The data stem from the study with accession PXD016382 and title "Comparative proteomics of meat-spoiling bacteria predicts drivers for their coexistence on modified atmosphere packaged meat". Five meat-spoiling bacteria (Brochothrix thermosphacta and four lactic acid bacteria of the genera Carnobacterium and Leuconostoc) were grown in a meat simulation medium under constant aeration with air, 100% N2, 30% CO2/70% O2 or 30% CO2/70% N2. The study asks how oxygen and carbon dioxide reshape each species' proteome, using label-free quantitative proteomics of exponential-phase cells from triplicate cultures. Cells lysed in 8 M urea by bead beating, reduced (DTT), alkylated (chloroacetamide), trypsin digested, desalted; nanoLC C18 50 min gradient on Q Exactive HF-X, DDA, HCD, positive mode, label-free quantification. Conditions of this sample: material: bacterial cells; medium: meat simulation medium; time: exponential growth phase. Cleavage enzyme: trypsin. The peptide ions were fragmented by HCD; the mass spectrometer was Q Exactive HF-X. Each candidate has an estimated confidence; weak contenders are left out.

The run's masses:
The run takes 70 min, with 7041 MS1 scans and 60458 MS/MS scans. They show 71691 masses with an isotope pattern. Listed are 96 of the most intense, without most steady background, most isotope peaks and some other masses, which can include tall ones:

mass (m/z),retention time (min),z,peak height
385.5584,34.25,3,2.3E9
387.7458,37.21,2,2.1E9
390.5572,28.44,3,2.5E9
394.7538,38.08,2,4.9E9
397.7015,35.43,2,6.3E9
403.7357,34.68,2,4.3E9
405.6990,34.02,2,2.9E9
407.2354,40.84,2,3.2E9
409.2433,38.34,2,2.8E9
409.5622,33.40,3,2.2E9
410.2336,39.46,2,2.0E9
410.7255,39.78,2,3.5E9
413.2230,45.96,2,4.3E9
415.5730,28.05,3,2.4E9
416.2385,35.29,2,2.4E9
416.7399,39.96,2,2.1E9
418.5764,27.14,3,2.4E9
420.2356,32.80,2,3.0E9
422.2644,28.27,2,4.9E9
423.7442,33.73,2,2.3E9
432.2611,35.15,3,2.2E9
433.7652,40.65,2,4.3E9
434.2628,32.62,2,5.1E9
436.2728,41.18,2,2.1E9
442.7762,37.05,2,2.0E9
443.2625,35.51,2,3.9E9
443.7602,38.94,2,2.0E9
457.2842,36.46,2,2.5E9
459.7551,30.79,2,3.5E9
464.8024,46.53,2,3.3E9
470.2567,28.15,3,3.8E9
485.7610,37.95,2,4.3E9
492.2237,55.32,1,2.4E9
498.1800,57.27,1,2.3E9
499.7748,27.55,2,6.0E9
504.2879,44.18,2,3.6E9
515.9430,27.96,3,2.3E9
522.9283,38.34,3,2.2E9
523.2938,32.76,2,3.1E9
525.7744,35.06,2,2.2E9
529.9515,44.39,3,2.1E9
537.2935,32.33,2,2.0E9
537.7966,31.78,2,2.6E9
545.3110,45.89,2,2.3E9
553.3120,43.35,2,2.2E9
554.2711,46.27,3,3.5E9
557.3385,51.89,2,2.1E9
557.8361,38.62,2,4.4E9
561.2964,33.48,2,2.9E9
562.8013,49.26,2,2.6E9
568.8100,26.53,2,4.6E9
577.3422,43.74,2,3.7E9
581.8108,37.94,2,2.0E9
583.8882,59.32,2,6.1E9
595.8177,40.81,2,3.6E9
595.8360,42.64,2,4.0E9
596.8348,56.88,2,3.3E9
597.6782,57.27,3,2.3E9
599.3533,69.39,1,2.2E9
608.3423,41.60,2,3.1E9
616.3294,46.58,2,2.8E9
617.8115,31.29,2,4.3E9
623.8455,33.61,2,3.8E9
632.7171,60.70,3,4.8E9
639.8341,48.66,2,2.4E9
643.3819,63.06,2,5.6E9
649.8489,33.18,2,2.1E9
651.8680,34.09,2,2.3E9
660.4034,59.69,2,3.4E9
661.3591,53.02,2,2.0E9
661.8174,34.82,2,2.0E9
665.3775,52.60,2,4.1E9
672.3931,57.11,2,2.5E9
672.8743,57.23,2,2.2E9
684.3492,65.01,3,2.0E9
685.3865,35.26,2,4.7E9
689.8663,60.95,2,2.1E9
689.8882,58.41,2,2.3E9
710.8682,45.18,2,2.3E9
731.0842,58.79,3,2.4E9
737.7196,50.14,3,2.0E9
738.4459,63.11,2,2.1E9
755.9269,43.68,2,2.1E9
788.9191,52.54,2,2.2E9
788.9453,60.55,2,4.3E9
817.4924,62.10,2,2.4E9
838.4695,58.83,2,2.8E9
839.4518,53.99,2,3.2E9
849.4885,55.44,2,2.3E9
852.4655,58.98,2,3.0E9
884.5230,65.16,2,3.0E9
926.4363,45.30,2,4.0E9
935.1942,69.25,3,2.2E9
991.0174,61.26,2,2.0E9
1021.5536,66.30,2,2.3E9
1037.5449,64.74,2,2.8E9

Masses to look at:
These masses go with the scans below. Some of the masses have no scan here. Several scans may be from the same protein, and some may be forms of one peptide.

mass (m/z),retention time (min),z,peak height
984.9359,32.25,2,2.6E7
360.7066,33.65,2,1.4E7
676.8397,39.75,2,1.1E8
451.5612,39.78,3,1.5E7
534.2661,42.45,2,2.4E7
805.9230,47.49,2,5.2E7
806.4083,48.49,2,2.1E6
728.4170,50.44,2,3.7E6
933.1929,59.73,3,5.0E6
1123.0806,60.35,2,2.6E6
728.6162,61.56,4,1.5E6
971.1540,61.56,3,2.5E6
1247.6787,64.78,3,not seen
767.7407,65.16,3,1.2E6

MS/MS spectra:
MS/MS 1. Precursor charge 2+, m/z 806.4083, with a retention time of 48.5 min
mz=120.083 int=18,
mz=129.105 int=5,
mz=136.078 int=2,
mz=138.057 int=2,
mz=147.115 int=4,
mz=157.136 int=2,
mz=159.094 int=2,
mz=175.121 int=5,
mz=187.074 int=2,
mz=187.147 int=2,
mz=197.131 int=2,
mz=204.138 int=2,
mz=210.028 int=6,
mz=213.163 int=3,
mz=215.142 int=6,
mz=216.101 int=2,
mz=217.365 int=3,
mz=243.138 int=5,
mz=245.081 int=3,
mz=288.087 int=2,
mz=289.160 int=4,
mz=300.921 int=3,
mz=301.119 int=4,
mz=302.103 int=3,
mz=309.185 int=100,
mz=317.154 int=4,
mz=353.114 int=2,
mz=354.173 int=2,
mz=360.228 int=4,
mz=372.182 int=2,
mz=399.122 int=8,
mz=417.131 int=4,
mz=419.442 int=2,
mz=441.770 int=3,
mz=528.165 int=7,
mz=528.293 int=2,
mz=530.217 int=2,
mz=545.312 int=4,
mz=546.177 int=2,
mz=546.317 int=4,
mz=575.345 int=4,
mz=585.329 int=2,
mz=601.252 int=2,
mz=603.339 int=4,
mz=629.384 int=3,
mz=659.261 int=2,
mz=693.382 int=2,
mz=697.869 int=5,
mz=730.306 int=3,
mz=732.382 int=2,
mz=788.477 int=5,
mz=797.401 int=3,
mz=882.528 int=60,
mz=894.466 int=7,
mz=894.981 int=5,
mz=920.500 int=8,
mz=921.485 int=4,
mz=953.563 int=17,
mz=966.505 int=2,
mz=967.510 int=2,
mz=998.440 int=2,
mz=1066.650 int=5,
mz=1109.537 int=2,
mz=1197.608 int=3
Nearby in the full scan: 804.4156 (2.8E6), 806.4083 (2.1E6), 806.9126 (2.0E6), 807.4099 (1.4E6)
Proposed peptide: EN[Deamidated]GDELAPGVNQLVR
P(correct): 90%
Source protein: DNA-directed RNA polymerase subunit beta (rpoB, A0A1D2JV75)
Peak identities: y(1) = 175.121, y(5) = 629.384, y(8) = 882.528, y(8)^2 = 441.770, y(9) = 953.563, y(10) = 1066.650, b(2) = 245.081, b(3) = 302.103, b(4) = 417.131, b(5) = 546.177, b(6) = 659.261, b(7) = 730.306, b(4)-H2O = 399.122, b(5)-H2O = 528.165, p-H2O^2 = 797.401, int(N[Deamidated]GD) = 288.087

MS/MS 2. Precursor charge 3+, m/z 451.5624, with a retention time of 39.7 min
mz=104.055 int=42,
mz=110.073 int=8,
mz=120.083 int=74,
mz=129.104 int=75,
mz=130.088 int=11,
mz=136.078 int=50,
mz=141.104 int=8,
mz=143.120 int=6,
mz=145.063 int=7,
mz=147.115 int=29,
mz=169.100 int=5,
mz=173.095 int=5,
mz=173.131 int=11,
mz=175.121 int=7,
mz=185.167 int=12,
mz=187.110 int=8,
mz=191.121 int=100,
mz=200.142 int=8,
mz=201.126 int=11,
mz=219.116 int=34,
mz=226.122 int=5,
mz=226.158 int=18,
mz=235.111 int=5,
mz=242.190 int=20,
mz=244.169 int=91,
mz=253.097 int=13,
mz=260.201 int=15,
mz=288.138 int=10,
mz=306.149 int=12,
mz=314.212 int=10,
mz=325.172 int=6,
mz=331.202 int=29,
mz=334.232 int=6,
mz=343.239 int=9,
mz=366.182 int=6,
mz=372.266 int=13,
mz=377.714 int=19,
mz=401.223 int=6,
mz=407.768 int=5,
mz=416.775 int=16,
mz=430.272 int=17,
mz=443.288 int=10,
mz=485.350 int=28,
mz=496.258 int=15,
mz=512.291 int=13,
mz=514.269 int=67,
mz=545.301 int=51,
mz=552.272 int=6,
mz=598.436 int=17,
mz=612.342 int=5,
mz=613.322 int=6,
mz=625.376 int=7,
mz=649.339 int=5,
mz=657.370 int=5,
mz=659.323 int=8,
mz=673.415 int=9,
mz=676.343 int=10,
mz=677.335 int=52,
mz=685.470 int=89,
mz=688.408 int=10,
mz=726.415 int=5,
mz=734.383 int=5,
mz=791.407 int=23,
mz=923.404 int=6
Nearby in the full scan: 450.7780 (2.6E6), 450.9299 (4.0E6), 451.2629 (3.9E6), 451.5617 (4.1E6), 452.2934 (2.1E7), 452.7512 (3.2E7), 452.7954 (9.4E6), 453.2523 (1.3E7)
Proposed peptide: ERLDYMDVSPK
P(correct): 99%
Source protein: DNA-directed RNA polymerase subunit beta (rpoB, A0A1D2JV75)
Peak identities: y(1) = 147.115, y(2) = 244.169, y(3) = 331.202, y(4) = 430.272, y(5) = 545.301, y(6) = 676.343, b(4) = 514.269, b(5) = 677.335, b(7) = 923.404, y(1)-H2O = 129.104, y(1)-NH3 = 130.088, y(2)-H2O = 226.158, b(3)-H2O^2 = 191.121, b(4)-H2O = 496.258, b(5)-H2O = 659.323, a(5) = 649.339, Imm-M = 104.055, Imm-Y = 136.078

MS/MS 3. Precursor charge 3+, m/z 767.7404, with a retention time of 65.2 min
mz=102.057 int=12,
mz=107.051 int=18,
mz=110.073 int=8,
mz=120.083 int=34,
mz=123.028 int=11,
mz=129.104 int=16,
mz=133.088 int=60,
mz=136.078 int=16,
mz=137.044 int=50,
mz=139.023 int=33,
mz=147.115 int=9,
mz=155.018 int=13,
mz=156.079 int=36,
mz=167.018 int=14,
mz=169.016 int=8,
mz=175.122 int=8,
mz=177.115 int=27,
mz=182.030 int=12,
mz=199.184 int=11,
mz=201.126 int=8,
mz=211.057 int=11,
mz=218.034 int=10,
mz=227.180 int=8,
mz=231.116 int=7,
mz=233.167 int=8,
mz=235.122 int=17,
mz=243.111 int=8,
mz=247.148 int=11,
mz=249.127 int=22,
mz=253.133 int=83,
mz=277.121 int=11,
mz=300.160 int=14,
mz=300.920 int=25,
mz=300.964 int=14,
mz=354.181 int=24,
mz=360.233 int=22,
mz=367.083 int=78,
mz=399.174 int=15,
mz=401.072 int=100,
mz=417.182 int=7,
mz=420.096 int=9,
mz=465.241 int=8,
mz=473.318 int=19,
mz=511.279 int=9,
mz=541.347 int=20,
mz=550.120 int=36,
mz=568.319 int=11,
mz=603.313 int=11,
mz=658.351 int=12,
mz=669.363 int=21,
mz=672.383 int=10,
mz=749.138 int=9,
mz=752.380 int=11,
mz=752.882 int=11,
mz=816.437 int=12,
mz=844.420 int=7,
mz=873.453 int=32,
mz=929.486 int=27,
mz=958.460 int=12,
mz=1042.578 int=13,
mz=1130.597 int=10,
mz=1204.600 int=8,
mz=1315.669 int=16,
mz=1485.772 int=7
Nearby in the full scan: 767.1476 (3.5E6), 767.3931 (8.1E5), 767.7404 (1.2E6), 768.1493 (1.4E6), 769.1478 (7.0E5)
Proposed peptide: KLDAIMEQLESGLGFTTLTPH
P(correct): 99%
Source protein: DNA-directed RNA polymerase subunit beta (rpoB, A0A1D2JV75)
Peak identities: y(1) = 156.079, y(2) = 253.133, y(3) = 354.181, y(5) = 568.319, y(6) = 669.363, y(7) = 816.437, y(8) = 873.453, y(11) = 1130.597, b(5) = 541.347, b(6) = 672.383, b(8) = 929.486, b(8)^2 = 465.241, b(9) = 1042.578, b(12) = 1315.669, b(12)^2 = 658.351, b(14) = 1485.772, y(2)-H2O = 235.122, int(LDA) = 300.160, Imm-E = 102.057, Imm-H = 110.073, Imm-F = 120.083

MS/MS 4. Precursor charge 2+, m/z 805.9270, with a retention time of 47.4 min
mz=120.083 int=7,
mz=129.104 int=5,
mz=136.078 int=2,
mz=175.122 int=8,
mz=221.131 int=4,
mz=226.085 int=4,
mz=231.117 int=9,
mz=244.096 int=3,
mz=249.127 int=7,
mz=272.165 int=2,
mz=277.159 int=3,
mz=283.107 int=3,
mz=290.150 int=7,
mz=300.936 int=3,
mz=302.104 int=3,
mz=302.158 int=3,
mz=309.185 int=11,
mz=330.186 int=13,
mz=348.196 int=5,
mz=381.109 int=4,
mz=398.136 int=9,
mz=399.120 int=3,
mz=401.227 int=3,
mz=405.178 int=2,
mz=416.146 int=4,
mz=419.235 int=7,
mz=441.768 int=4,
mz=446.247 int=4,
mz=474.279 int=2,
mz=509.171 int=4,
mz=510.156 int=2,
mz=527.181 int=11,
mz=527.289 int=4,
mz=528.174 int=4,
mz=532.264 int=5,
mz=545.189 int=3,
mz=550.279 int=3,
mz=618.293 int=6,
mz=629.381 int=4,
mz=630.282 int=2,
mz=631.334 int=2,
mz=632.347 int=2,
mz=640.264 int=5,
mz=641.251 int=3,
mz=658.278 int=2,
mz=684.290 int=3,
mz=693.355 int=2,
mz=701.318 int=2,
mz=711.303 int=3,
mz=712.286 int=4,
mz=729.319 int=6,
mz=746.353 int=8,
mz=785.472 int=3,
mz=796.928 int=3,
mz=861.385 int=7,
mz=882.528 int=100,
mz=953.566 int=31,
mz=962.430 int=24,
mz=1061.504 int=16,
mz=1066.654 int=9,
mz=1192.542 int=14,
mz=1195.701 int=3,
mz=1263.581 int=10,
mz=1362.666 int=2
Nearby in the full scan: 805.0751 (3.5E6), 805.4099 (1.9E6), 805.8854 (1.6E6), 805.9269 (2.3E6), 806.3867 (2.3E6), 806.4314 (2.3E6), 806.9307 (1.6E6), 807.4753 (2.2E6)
Relative to scan 1, the neutral mass is about 0.96 Da lighter. Recurring here: that scan's y(1), y(5), y(8), y(8)^2, y(9) and y(10).
Proposed peptide: ENGDELAPGVNQLVR
P(correct): 90%
Source protein: DNA-directed RNA polymerase subunit beta (rpoB, A0A1D2JV75)
Peak identities: y(1) = 175.122, y(5) = 629.381, y(7) = 785.472, y(8) = 882.528, y(8)^2 = 441.768, y(9) = 953.566, y(10) = 1066.654, y(11) = 1195.701, b(2) = 244.096, b(4) = 416.146, b(5) = 545.189, b(6) = 658.278, b(7) = 729.319, b(2)-H2O = 226.085, b(3)-H2O = 283.107, b(4)-H2O = 398.136, b(4)-NH3 = 399.120, b(5)-H2O = 527.181, b(6)-H2O = 640.264, b(6)-NH3 = 641.251, b(7)-H2O = 711.303, b(7)-NH3 = 712.286, a(6) = 630.282, a(7) = 701.318, int(GDE) = 302.104
Looks chimeric with: FTVAMVTDQGGVDDR [z=2] - b(2) = 249.127, y(2) = 290.150, b(3) = 348.196, y(3) = 405.178, b(4) = 419.235, b(5) = 550.279, y(6) = 618.293, y(7) = 746.353, y(8) = 861.385, y(9) = 962.430, y(10) = 1061.504, y(11) = 1192.542, y(12) = 1263.581

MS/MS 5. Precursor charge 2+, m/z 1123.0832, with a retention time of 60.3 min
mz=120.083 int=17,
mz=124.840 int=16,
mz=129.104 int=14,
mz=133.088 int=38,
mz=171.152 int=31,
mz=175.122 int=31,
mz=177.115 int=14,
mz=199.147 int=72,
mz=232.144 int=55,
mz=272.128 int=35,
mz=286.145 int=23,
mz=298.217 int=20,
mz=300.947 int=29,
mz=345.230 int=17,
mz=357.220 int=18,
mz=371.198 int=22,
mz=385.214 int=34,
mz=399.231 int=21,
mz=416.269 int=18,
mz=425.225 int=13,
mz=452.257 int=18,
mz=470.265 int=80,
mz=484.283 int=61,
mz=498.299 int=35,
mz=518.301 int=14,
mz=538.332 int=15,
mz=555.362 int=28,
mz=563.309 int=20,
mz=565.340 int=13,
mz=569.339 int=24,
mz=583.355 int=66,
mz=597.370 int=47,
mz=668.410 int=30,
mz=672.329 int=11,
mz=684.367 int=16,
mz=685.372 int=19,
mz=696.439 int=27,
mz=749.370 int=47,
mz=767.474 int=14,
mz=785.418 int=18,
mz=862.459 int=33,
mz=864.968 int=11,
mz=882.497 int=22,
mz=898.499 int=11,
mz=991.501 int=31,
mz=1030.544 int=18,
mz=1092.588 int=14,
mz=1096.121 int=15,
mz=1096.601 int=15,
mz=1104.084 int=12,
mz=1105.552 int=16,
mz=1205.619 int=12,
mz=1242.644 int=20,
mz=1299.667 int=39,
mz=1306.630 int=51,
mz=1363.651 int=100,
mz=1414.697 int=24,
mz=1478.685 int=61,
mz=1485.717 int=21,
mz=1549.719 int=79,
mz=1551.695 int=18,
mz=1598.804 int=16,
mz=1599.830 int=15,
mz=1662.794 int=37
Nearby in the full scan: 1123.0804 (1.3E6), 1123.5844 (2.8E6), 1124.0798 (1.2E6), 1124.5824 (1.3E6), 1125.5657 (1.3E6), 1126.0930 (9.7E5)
Proposed peptide: VVVGDILADGPSMELGEM[Oxidation]ALGR
P(correct): 99%
Source protein: DNA-directed RNA polymerase subunit beta (rpoB, A0A1D2JV75)
Peak identities: y(1) = 175.122, y(2) = 232.144, y(3) = 345.230, y(4) = 416.269, y(5) = 563.309, y(7) = 749.370, y(8) = 862.459, y(9) = 991.501, y(12) = 1306.630, y(13) = 1363.651, y(14) = 1478.685, y(15) = 1549.719, y(16) = 1662.794, b(2) = 199.147, b(3) = 298.217, b(5) = 470.265, b(6) = 583.355, b(7) = 696.439, b(8) = 767.474, b(9) = 882.497, y(7)-CH4SO = 685.372, y(15)-CH4SO = 1485.717, y(16)-CH4SO = 1598.804, b(5)-H2O = 452.257, b(6)-H2O = 565.340, a(2) = 171.152, int(VGD) = 272.128, int(GDI) = 286.145, int(VVGD) = 371.198, int(VGDI) = 385.214, int(GDIL) = 399.231

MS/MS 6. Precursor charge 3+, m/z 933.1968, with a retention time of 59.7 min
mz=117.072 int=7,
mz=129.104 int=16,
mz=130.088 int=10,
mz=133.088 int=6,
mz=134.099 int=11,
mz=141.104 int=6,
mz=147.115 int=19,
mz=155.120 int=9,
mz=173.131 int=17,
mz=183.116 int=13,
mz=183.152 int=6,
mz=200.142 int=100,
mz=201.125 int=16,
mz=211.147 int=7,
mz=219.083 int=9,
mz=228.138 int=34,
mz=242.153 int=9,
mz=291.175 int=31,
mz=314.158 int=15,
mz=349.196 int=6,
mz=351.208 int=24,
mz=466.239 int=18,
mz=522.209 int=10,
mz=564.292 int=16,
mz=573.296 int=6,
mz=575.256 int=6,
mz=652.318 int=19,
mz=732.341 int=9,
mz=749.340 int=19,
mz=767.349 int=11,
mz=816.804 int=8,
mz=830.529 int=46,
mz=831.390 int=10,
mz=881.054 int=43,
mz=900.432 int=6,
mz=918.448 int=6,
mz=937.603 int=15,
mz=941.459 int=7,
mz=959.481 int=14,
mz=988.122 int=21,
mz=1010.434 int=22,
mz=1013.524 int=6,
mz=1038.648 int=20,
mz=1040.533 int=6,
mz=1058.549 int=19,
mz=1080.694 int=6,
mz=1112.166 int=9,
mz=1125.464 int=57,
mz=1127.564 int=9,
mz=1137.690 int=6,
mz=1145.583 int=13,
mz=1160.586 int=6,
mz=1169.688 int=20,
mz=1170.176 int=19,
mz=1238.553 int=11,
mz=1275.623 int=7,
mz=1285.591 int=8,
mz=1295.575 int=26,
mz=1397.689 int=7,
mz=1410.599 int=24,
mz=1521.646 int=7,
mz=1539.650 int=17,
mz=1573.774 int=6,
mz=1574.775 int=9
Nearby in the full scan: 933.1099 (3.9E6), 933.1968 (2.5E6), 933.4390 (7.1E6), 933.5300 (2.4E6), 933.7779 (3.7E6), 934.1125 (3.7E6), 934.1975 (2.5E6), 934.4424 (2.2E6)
Proposed peptide: MSIQDM[Oxidation]TTITPQQLINIRPVVAAIK
P(correct): 90%
Source protein: DNA-directed RNA polymerase subunit beta (rpoB, A0A1D2JV75)
Peak identities: y(1) = 147.115, y(15)^2 = 830.529, y(16)^2 = 881.054, y(17)^2 = 937.603, y(18)^2 = 988.122, y(19)^2 = 1038.648, y(20)^2 = 1112.166, y(21)^2 = 1169.688, b(2) = 219.083, b(5) = 575.256, y(1)-H2O = 129.104, y(1)-NH3 = 130.088, b(3)-H2O = 314.158, int(VAA) = 242.153

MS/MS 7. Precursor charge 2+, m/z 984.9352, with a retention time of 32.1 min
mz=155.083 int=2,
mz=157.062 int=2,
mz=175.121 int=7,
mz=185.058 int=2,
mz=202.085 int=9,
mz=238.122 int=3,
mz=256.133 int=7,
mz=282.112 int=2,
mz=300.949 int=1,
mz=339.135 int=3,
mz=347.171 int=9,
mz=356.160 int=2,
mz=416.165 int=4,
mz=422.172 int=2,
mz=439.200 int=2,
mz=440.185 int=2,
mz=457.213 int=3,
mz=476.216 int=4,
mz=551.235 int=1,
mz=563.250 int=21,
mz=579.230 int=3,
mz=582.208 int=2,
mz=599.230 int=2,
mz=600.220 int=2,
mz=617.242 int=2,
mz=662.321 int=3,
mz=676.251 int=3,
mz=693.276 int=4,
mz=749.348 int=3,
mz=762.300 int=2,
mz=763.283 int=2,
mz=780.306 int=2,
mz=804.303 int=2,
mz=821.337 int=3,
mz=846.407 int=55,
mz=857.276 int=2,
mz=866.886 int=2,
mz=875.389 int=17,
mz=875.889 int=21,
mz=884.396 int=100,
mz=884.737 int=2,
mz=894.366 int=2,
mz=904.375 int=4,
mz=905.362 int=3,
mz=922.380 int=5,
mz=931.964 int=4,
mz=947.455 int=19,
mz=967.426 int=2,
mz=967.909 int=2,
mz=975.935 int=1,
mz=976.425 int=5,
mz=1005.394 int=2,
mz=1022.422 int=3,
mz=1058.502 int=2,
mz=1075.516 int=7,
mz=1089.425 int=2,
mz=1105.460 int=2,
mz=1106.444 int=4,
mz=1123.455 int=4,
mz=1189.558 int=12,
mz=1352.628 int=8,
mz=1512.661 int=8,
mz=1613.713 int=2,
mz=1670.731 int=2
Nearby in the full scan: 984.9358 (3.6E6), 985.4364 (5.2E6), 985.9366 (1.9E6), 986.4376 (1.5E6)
Proposed peptide: SNPGTC[Carbamidomethyl]YNQTPSVSEGDR
P(correct): 99%
Source protein: DNA-directed RNA polymerase subunit beta (rpoB, A0A1D2JV75)
Peak identities: y(1) = 175.121, y(3) = 347.171, y(4) = 476.216, y(5) = 563.250, y(6) = 662.321, y(7) = 749.348, y(8) = 846.407, y(9) = 947.455, y(10) = 1075.516, y(11) = 1189.558, y(12) = 1352.628, y(13) = 1512.661, y(14) = 1613.713, y(15) = 1670.731, y(16)^2 = 884.396, b(2) = 202.085, b(4) = 356.160, b(5) = 457.213, b(6) = 617.242, b(7) = 780.306, b(9) = 1022.422, b(10) = 1123.455, y(16)-H2O^2 = 875.389, y(16)-NH3^2 = 875.889, b(2)-NH3 = 185.058, b(3)-NH3 = 282.112, b(4)-NH3 = 339.135, b(5)-H2O = 439.200, b(5)-NH3 = 440.185, b(6)-H2O = 599.230, b(6)-NH3 = 600.220, b(7)-H2O = 762.300, b(7)-NH3 = 763.283, b(9)-NH3 = 1005.394, b(10)-H2O = 1105.460, b(10)-NH3 = 1106.444, p-H2O^2 = 975.935, p-NH3^2 = 976.425, int(PG) = 155.083, int(PGT-H2O) = 238.122, int(PGT) = 256.133, int(PGTC[Carbamidomethyl]) = 416.165, int(PGTC[Carbamidomethyl]Y) = 579.230, int(PGTC[Carbamidomethyl]YN) = 693.276

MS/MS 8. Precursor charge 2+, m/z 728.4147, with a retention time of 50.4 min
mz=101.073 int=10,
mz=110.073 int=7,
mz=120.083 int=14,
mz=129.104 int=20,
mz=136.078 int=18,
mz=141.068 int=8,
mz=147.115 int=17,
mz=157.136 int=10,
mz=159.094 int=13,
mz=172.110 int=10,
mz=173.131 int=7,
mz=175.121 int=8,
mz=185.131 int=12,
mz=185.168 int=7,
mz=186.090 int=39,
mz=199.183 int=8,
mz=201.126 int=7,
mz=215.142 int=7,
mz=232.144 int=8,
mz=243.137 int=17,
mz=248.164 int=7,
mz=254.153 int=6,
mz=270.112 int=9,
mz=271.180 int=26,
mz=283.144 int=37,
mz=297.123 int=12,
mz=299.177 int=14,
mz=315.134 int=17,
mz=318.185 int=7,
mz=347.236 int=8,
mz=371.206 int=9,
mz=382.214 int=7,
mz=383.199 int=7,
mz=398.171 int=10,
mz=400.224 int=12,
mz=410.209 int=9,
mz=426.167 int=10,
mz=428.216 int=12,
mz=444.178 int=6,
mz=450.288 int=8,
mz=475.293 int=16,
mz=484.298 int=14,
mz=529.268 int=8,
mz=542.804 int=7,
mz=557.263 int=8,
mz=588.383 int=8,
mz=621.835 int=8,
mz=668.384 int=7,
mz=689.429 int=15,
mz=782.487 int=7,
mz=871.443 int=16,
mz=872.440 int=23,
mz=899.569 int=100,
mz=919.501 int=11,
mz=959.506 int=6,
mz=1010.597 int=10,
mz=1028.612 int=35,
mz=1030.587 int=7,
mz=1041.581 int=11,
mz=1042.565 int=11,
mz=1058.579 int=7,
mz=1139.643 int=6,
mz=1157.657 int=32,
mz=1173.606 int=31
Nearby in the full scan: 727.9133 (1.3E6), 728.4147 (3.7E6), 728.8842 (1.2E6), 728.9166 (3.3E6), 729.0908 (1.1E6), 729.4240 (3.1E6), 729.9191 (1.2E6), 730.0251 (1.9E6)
Proposed peptide: GGALEEPITIQSIK
P(correct): 99%
Source protein: DNA-directed RNA polymerase subunit beta (rpoB, A0A1D2JV75)
Peak identities: y(1) = 147.115, y(3) = 347.236, y(4) = 475.293, y(5) = 588.383, y(6) = 689.429, y(8) = 899.569, y(8)^2 = 450.288, y(9) = 1028.612, y(10) = 1157.657, b(3) = 186.090, b(4) = 299.177, b(5) = 428.216, b(6) = 557.263, y(1)-H2O = 129.104, y(9)-H2O = 1010.597, y(10)-H2O = 1139.643, b(5)-H2O = 410.209, a(4) = 271.180, a(5) = 400.224, a(6) = 529.268, Imm-Q = 101.073

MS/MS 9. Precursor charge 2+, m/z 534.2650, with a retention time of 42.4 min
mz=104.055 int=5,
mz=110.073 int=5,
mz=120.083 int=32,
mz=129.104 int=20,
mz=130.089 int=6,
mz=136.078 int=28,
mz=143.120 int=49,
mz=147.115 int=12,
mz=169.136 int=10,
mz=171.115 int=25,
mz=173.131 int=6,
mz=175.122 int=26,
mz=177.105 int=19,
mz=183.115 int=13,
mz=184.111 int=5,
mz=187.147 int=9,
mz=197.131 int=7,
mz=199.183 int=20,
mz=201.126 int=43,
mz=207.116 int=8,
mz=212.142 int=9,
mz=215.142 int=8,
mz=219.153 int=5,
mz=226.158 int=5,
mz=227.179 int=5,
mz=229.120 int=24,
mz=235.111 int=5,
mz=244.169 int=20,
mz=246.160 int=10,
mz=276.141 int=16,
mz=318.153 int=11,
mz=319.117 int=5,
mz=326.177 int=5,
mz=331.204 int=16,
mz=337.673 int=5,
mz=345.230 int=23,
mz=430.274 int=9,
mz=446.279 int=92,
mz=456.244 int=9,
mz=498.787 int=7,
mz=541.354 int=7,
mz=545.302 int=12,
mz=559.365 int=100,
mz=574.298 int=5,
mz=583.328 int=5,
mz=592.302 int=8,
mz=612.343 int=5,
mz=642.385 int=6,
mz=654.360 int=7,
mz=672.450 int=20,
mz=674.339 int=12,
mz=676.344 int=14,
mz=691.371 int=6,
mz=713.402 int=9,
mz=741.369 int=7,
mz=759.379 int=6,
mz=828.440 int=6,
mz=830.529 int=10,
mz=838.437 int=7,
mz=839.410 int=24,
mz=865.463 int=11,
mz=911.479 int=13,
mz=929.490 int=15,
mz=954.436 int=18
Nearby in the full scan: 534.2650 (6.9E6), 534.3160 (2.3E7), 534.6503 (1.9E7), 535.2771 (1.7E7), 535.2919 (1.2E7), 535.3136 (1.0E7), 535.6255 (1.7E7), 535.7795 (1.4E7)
Proposed peptide: IDYMDVSPK
P(correct): 50%
Not ruled out: LDYMDVSPK, 50%
These differ only by I and L, which have the same mass.
Source protein: DNA-directed RNA polymerase subunit beta (rpoB, A0A1D2JV75)
Peak identities (first sequence): y(1) = 147.115, y(2) = 244.169, y(3) = 331.204, y(4) = 430.274, y(5) = 545.302, y(6) = 676.344, y(7) = 839.410, y(8) = 954.436, b(2) = 229.120, y(1)-H2O = 129.104, y(1)-NH3 = 130.089, y(2)-H2O = 226.158, a(2) = 201.126, Imm-M = 104.055, Imm-Y = 136.078

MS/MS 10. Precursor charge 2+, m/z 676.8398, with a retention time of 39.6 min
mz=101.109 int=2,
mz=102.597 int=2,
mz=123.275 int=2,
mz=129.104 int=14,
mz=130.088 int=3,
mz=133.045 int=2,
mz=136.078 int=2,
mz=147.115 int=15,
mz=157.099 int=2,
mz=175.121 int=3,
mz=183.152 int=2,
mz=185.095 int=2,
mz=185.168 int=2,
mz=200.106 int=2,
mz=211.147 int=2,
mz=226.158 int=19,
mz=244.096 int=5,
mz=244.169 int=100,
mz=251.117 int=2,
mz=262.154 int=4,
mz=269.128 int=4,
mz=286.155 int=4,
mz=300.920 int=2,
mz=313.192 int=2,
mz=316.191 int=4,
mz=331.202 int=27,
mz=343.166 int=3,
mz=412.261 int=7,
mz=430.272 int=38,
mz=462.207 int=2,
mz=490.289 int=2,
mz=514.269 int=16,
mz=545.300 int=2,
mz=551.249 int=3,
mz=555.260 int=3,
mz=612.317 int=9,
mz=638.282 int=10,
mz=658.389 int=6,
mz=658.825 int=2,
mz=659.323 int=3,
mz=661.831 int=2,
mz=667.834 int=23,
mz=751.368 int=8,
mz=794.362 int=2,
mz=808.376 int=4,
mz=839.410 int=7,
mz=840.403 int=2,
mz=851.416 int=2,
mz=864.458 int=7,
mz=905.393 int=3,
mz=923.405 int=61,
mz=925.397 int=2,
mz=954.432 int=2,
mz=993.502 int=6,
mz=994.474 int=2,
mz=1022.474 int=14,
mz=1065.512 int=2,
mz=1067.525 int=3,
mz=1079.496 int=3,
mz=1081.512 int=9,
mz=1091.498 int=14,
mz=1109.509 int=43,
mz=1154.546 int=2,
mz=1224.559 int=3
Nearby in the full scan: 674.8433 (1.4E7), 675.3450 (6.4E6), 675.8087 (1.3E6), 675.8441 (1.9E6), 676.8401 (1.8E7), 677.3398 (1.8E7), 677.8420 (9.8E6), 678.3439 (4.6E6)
The same neutral mass as scan 2, in a different charge state and at about the same time. Recurring here: scan 2's b(4), b(7), y(1), y(2), y(3), y(4) and y(5).
Proposed peptide: ERLDYMDVSPK
P(correct): 99%
Source protein: DNA-directed RNA polymerase subunit beta (rpoB, A0A1D2JV75)
Peak identities: y(1) = 147.115, y(2) = 244.169, y(3) = 331.202, y(4) = 430.272, y(5) = 545.300, y(7) = 839.410, y(8) = 954.432, y(9) = 1067.525, y(10)^2 = 612.317, b(2) = 286.155, b(4) = 514.269, b(6) = 808.376, b(7) = 923.405, b(7)^2 = 462.207, b(8) = 1022.474, b(9) = 1109.509, b(9)^2 = 555.260, y(1)-H2O = 129.104, y(1)-NH3 = 130.088, y(2)-H2O = 226.158, y(3)-H2O = 313.192, y(4)-H2O = 412.261, b(2)-NH3 = 269.128, b(5)-H2O = 659.323, b(7)-H2O = 905.393, b(9)-H2O = 1091.498, a(8) = 994.474, a(9) = 1081.512, p-H2O^2 = 667.834, int(SP-CO) = 157.099, int(SP) = 185.095, Imm-K = 101.109, Imm-Y = 136.078
Looks chimeric with: SSSVELLSSSDSR [z=2] - y(1) = 175.121, y(2) = 262.154, y(5) = 551.249, y(6) = 638.282, y(7) = 751.368, y(8) = 864.458, y(9) = 993.502

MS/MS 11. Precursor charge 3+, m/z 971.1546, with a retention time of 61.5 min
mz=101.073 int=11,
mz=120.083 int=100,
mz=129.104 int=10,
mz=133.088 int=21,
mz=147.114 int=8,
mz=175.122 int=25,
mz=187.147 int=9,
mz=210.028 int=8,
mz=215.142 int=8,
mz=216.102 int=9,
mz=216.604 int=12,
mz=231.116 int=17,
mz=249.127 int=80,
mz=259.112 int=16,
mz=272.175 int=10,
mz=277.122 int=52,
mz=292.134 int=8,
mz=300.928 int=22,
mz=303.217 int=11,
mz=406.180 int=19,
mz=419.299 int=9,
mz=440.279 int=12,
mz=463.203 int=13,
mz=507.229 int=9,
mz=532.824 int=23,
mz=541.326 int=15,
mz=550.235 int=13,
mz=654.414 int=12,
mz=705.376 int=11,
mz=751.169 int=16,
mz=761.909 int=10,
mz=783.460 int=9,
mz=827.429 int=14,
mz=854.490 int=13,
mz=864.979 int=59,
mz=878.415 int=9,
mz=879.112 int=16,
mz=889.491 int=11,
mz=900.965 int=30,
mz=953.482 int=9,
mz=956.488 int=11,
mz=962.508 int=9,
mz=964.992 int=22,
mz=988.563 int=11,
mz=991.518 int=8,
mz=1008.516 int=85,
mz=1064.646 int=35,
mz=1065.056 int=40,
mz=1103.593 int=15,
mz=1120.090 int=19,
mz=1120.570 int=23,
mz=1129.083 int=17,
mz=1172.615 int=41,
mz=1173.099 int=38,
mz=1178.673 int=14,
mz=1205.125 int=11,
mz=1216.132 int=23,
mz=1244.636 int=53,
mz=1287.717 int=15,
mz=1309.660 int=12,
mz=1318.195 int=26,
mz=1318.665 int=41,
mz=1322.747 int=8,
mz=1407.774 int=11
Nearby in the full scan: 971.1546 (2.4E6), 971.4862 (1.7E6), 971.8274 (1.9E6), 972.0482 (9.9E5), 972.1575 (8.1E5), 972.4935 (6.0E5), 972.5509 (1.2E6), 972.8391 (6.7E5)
Proposed peptide: EFFGSSQLSQFMDQTNPLAELTHKR
P(correct): 99%
Source protein: DNA-directed RNA polymerase subunit beta (rpoB, A0A1D2JV75)
Peak identities: y(1) = 175.122, y(2) = 303.217, y(3) = 440.279, y(4) = 541.326, y(5) = 654.414, y(6) = 783.460, y(7) = 854.490, y(9) = 1064.646, y(9)^2 = 532.824, y(10) = 1178.673, y(12) = 1407.774, y(13)^2 = 761.909, y(14)^2 = 827.429, y(15)^2 = 900.965, y(16)^2 = 964.992, y(17)^2 = 1008.516, y(18)^2 = 1065.056, y(19)^2 = 1129.083, y(20)^2 = 1172.615, y(21)^2 = 1216.132, y(22)^2 = 1244.636, y(23)^3 = 879.112, b(2) = 277.122, y(16)-NH3^2 = 956.488, y(19)-H2O^2 = 1120.090, y(19)-NH3^2 = 1120.570, y(23)-NH3^2 = 1309.660, b(2)-H2O = 259.112, b(3)-H2O = 406.180, b(4)-H2O = 463.203, b(5)-H2O = 550.235, b(8)-H2O = 878.415, a(2) = 249.127, int(SQ) = 216.102, int(FGS) = 292.134, Imm-Q = 101.073, Imm-F = 120.083
Looks chimeric with: TIPSGSLALDVALGVGGYPR [z=2] - b(2) = 215.142, y(2) = 272.175, y(7) = 705.376, y(10) = 988.563, y(11) = 1103.593, y(13) = 1287.717

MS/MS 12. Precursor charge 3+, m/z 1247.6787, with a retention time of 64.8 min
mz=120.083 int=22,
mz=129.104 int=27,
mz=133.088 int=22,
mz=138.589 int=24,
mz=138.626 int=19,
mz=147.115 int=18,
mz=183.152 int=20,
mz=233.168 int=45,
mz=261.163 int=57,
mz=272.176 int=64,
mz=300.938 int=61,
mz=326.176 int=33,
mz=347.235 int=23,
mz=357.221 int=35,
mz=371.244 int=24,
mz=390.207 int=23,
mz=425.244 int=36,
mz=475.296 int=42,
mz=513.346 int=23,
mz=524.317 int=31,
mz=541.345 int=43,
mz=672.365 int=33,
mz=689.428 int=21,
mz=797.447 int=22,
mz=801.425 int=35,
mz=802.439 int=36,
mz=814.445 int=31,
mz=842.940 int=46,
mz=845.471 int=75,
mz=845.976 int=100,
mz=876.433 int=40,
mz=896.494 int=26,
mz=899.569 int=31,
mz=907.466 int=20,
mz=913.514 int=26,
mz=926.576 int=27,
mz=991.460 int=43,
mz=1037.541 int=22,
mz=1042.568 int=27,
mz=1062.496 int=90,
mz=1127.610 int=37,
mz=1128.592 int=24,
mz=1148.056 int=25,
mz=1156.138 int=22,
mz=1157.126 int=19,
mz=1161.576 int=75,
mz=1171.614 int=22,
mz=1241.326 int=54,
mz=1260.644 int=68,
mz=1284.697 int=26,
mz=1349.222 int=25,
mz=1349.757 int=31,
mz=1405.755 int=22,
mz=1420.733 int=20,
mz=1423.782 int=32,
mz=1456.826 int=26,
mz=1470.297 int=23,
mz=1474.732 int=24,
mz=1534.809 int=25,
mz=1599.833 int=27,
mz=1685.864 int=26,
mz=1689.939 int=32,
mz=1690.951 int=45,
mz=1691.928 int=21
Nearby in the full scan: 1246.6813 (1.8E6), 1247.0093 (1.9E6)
Proposed peptide: KLDAIMEQLESGLGFTTLTPHGGALEEPITIQSIK via the M+3 peak
P(correct): 85%
Not ruled out: anything else, 15%
Source protein: DNA-directed RNA polymerase subunit beta (rpoB, A0A1D2JV75)
Peak identities: y(1) = 147.115, y(3) = 347.235, y(4) = 475.296, y(6) = 689.428, y(8) = 899.569, y(16) = 1689.939, y(16)^2 = 845.471, b(3) = 357.221, b(5) = 541.345, b(7) = 801.425, b(9) = 1042.568, b(10) = 1171.614, y(1)-H2O = 129.104, b(5)-NH3 = 524.317, a(5) = 513.346, Imm-F = 120.083, y(16)^2 iso1 = 845.976, y(16) iso1 = 1690.951

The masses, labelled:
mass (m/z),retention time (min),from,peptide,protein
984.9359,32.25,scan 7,SNPGTC[Carbamidomethyl]YNQTPSVSEGDR,rpoB
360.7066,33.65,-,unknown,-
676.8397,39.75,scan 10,ERLDYMDVSPK,rpoB
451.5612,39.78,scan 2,ERLDYMDVSPK,rpoB
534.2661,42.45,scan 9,IDYMDVSPK (I or L uncertain),rpoB
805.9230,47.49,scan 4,ENGDELAPGVNQLVR,rpoB
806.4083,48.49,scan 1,EN[Deamidated]GDELAPGVNQLVR,rpoB
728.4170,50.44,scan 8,GGALEEPITIQSIK,rpoB
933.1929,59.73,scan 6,MSIQDM[Oxidation]TTITPQQLINIRPVVAAIK,rpoB
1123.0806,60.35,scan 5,VVVGDILADGPSMELGEM[Oxidation]ALGR,rpoB
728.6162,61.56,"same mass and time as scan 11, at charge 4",EFFGSSQLSQFMDQTNPLAELTHKR,rpoB
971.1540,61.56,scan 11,EFFGSSQLSQFMDQTNPLAELTHKR,rpoB
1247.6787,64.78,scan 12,KLDAIMEQLESGLGFTTLTPHGGALEEPITIQSIK via the M+3 peak,rpoB
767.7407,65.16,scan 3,KLDAIMEQLESGLGFTTLTPH,rpoB

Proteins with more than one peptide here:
- Scans 1, 2, 3, 4, 5, 6, 7, 8, 9, 10, 11 and 12: 10 peptides of DNA-directed RNA polymerase subunit beta (rpoB, A0A1D2JV75). These scans cover residues 314-348, 433-482, 604-614, 716-755 and 894-908 of its 1186 residues.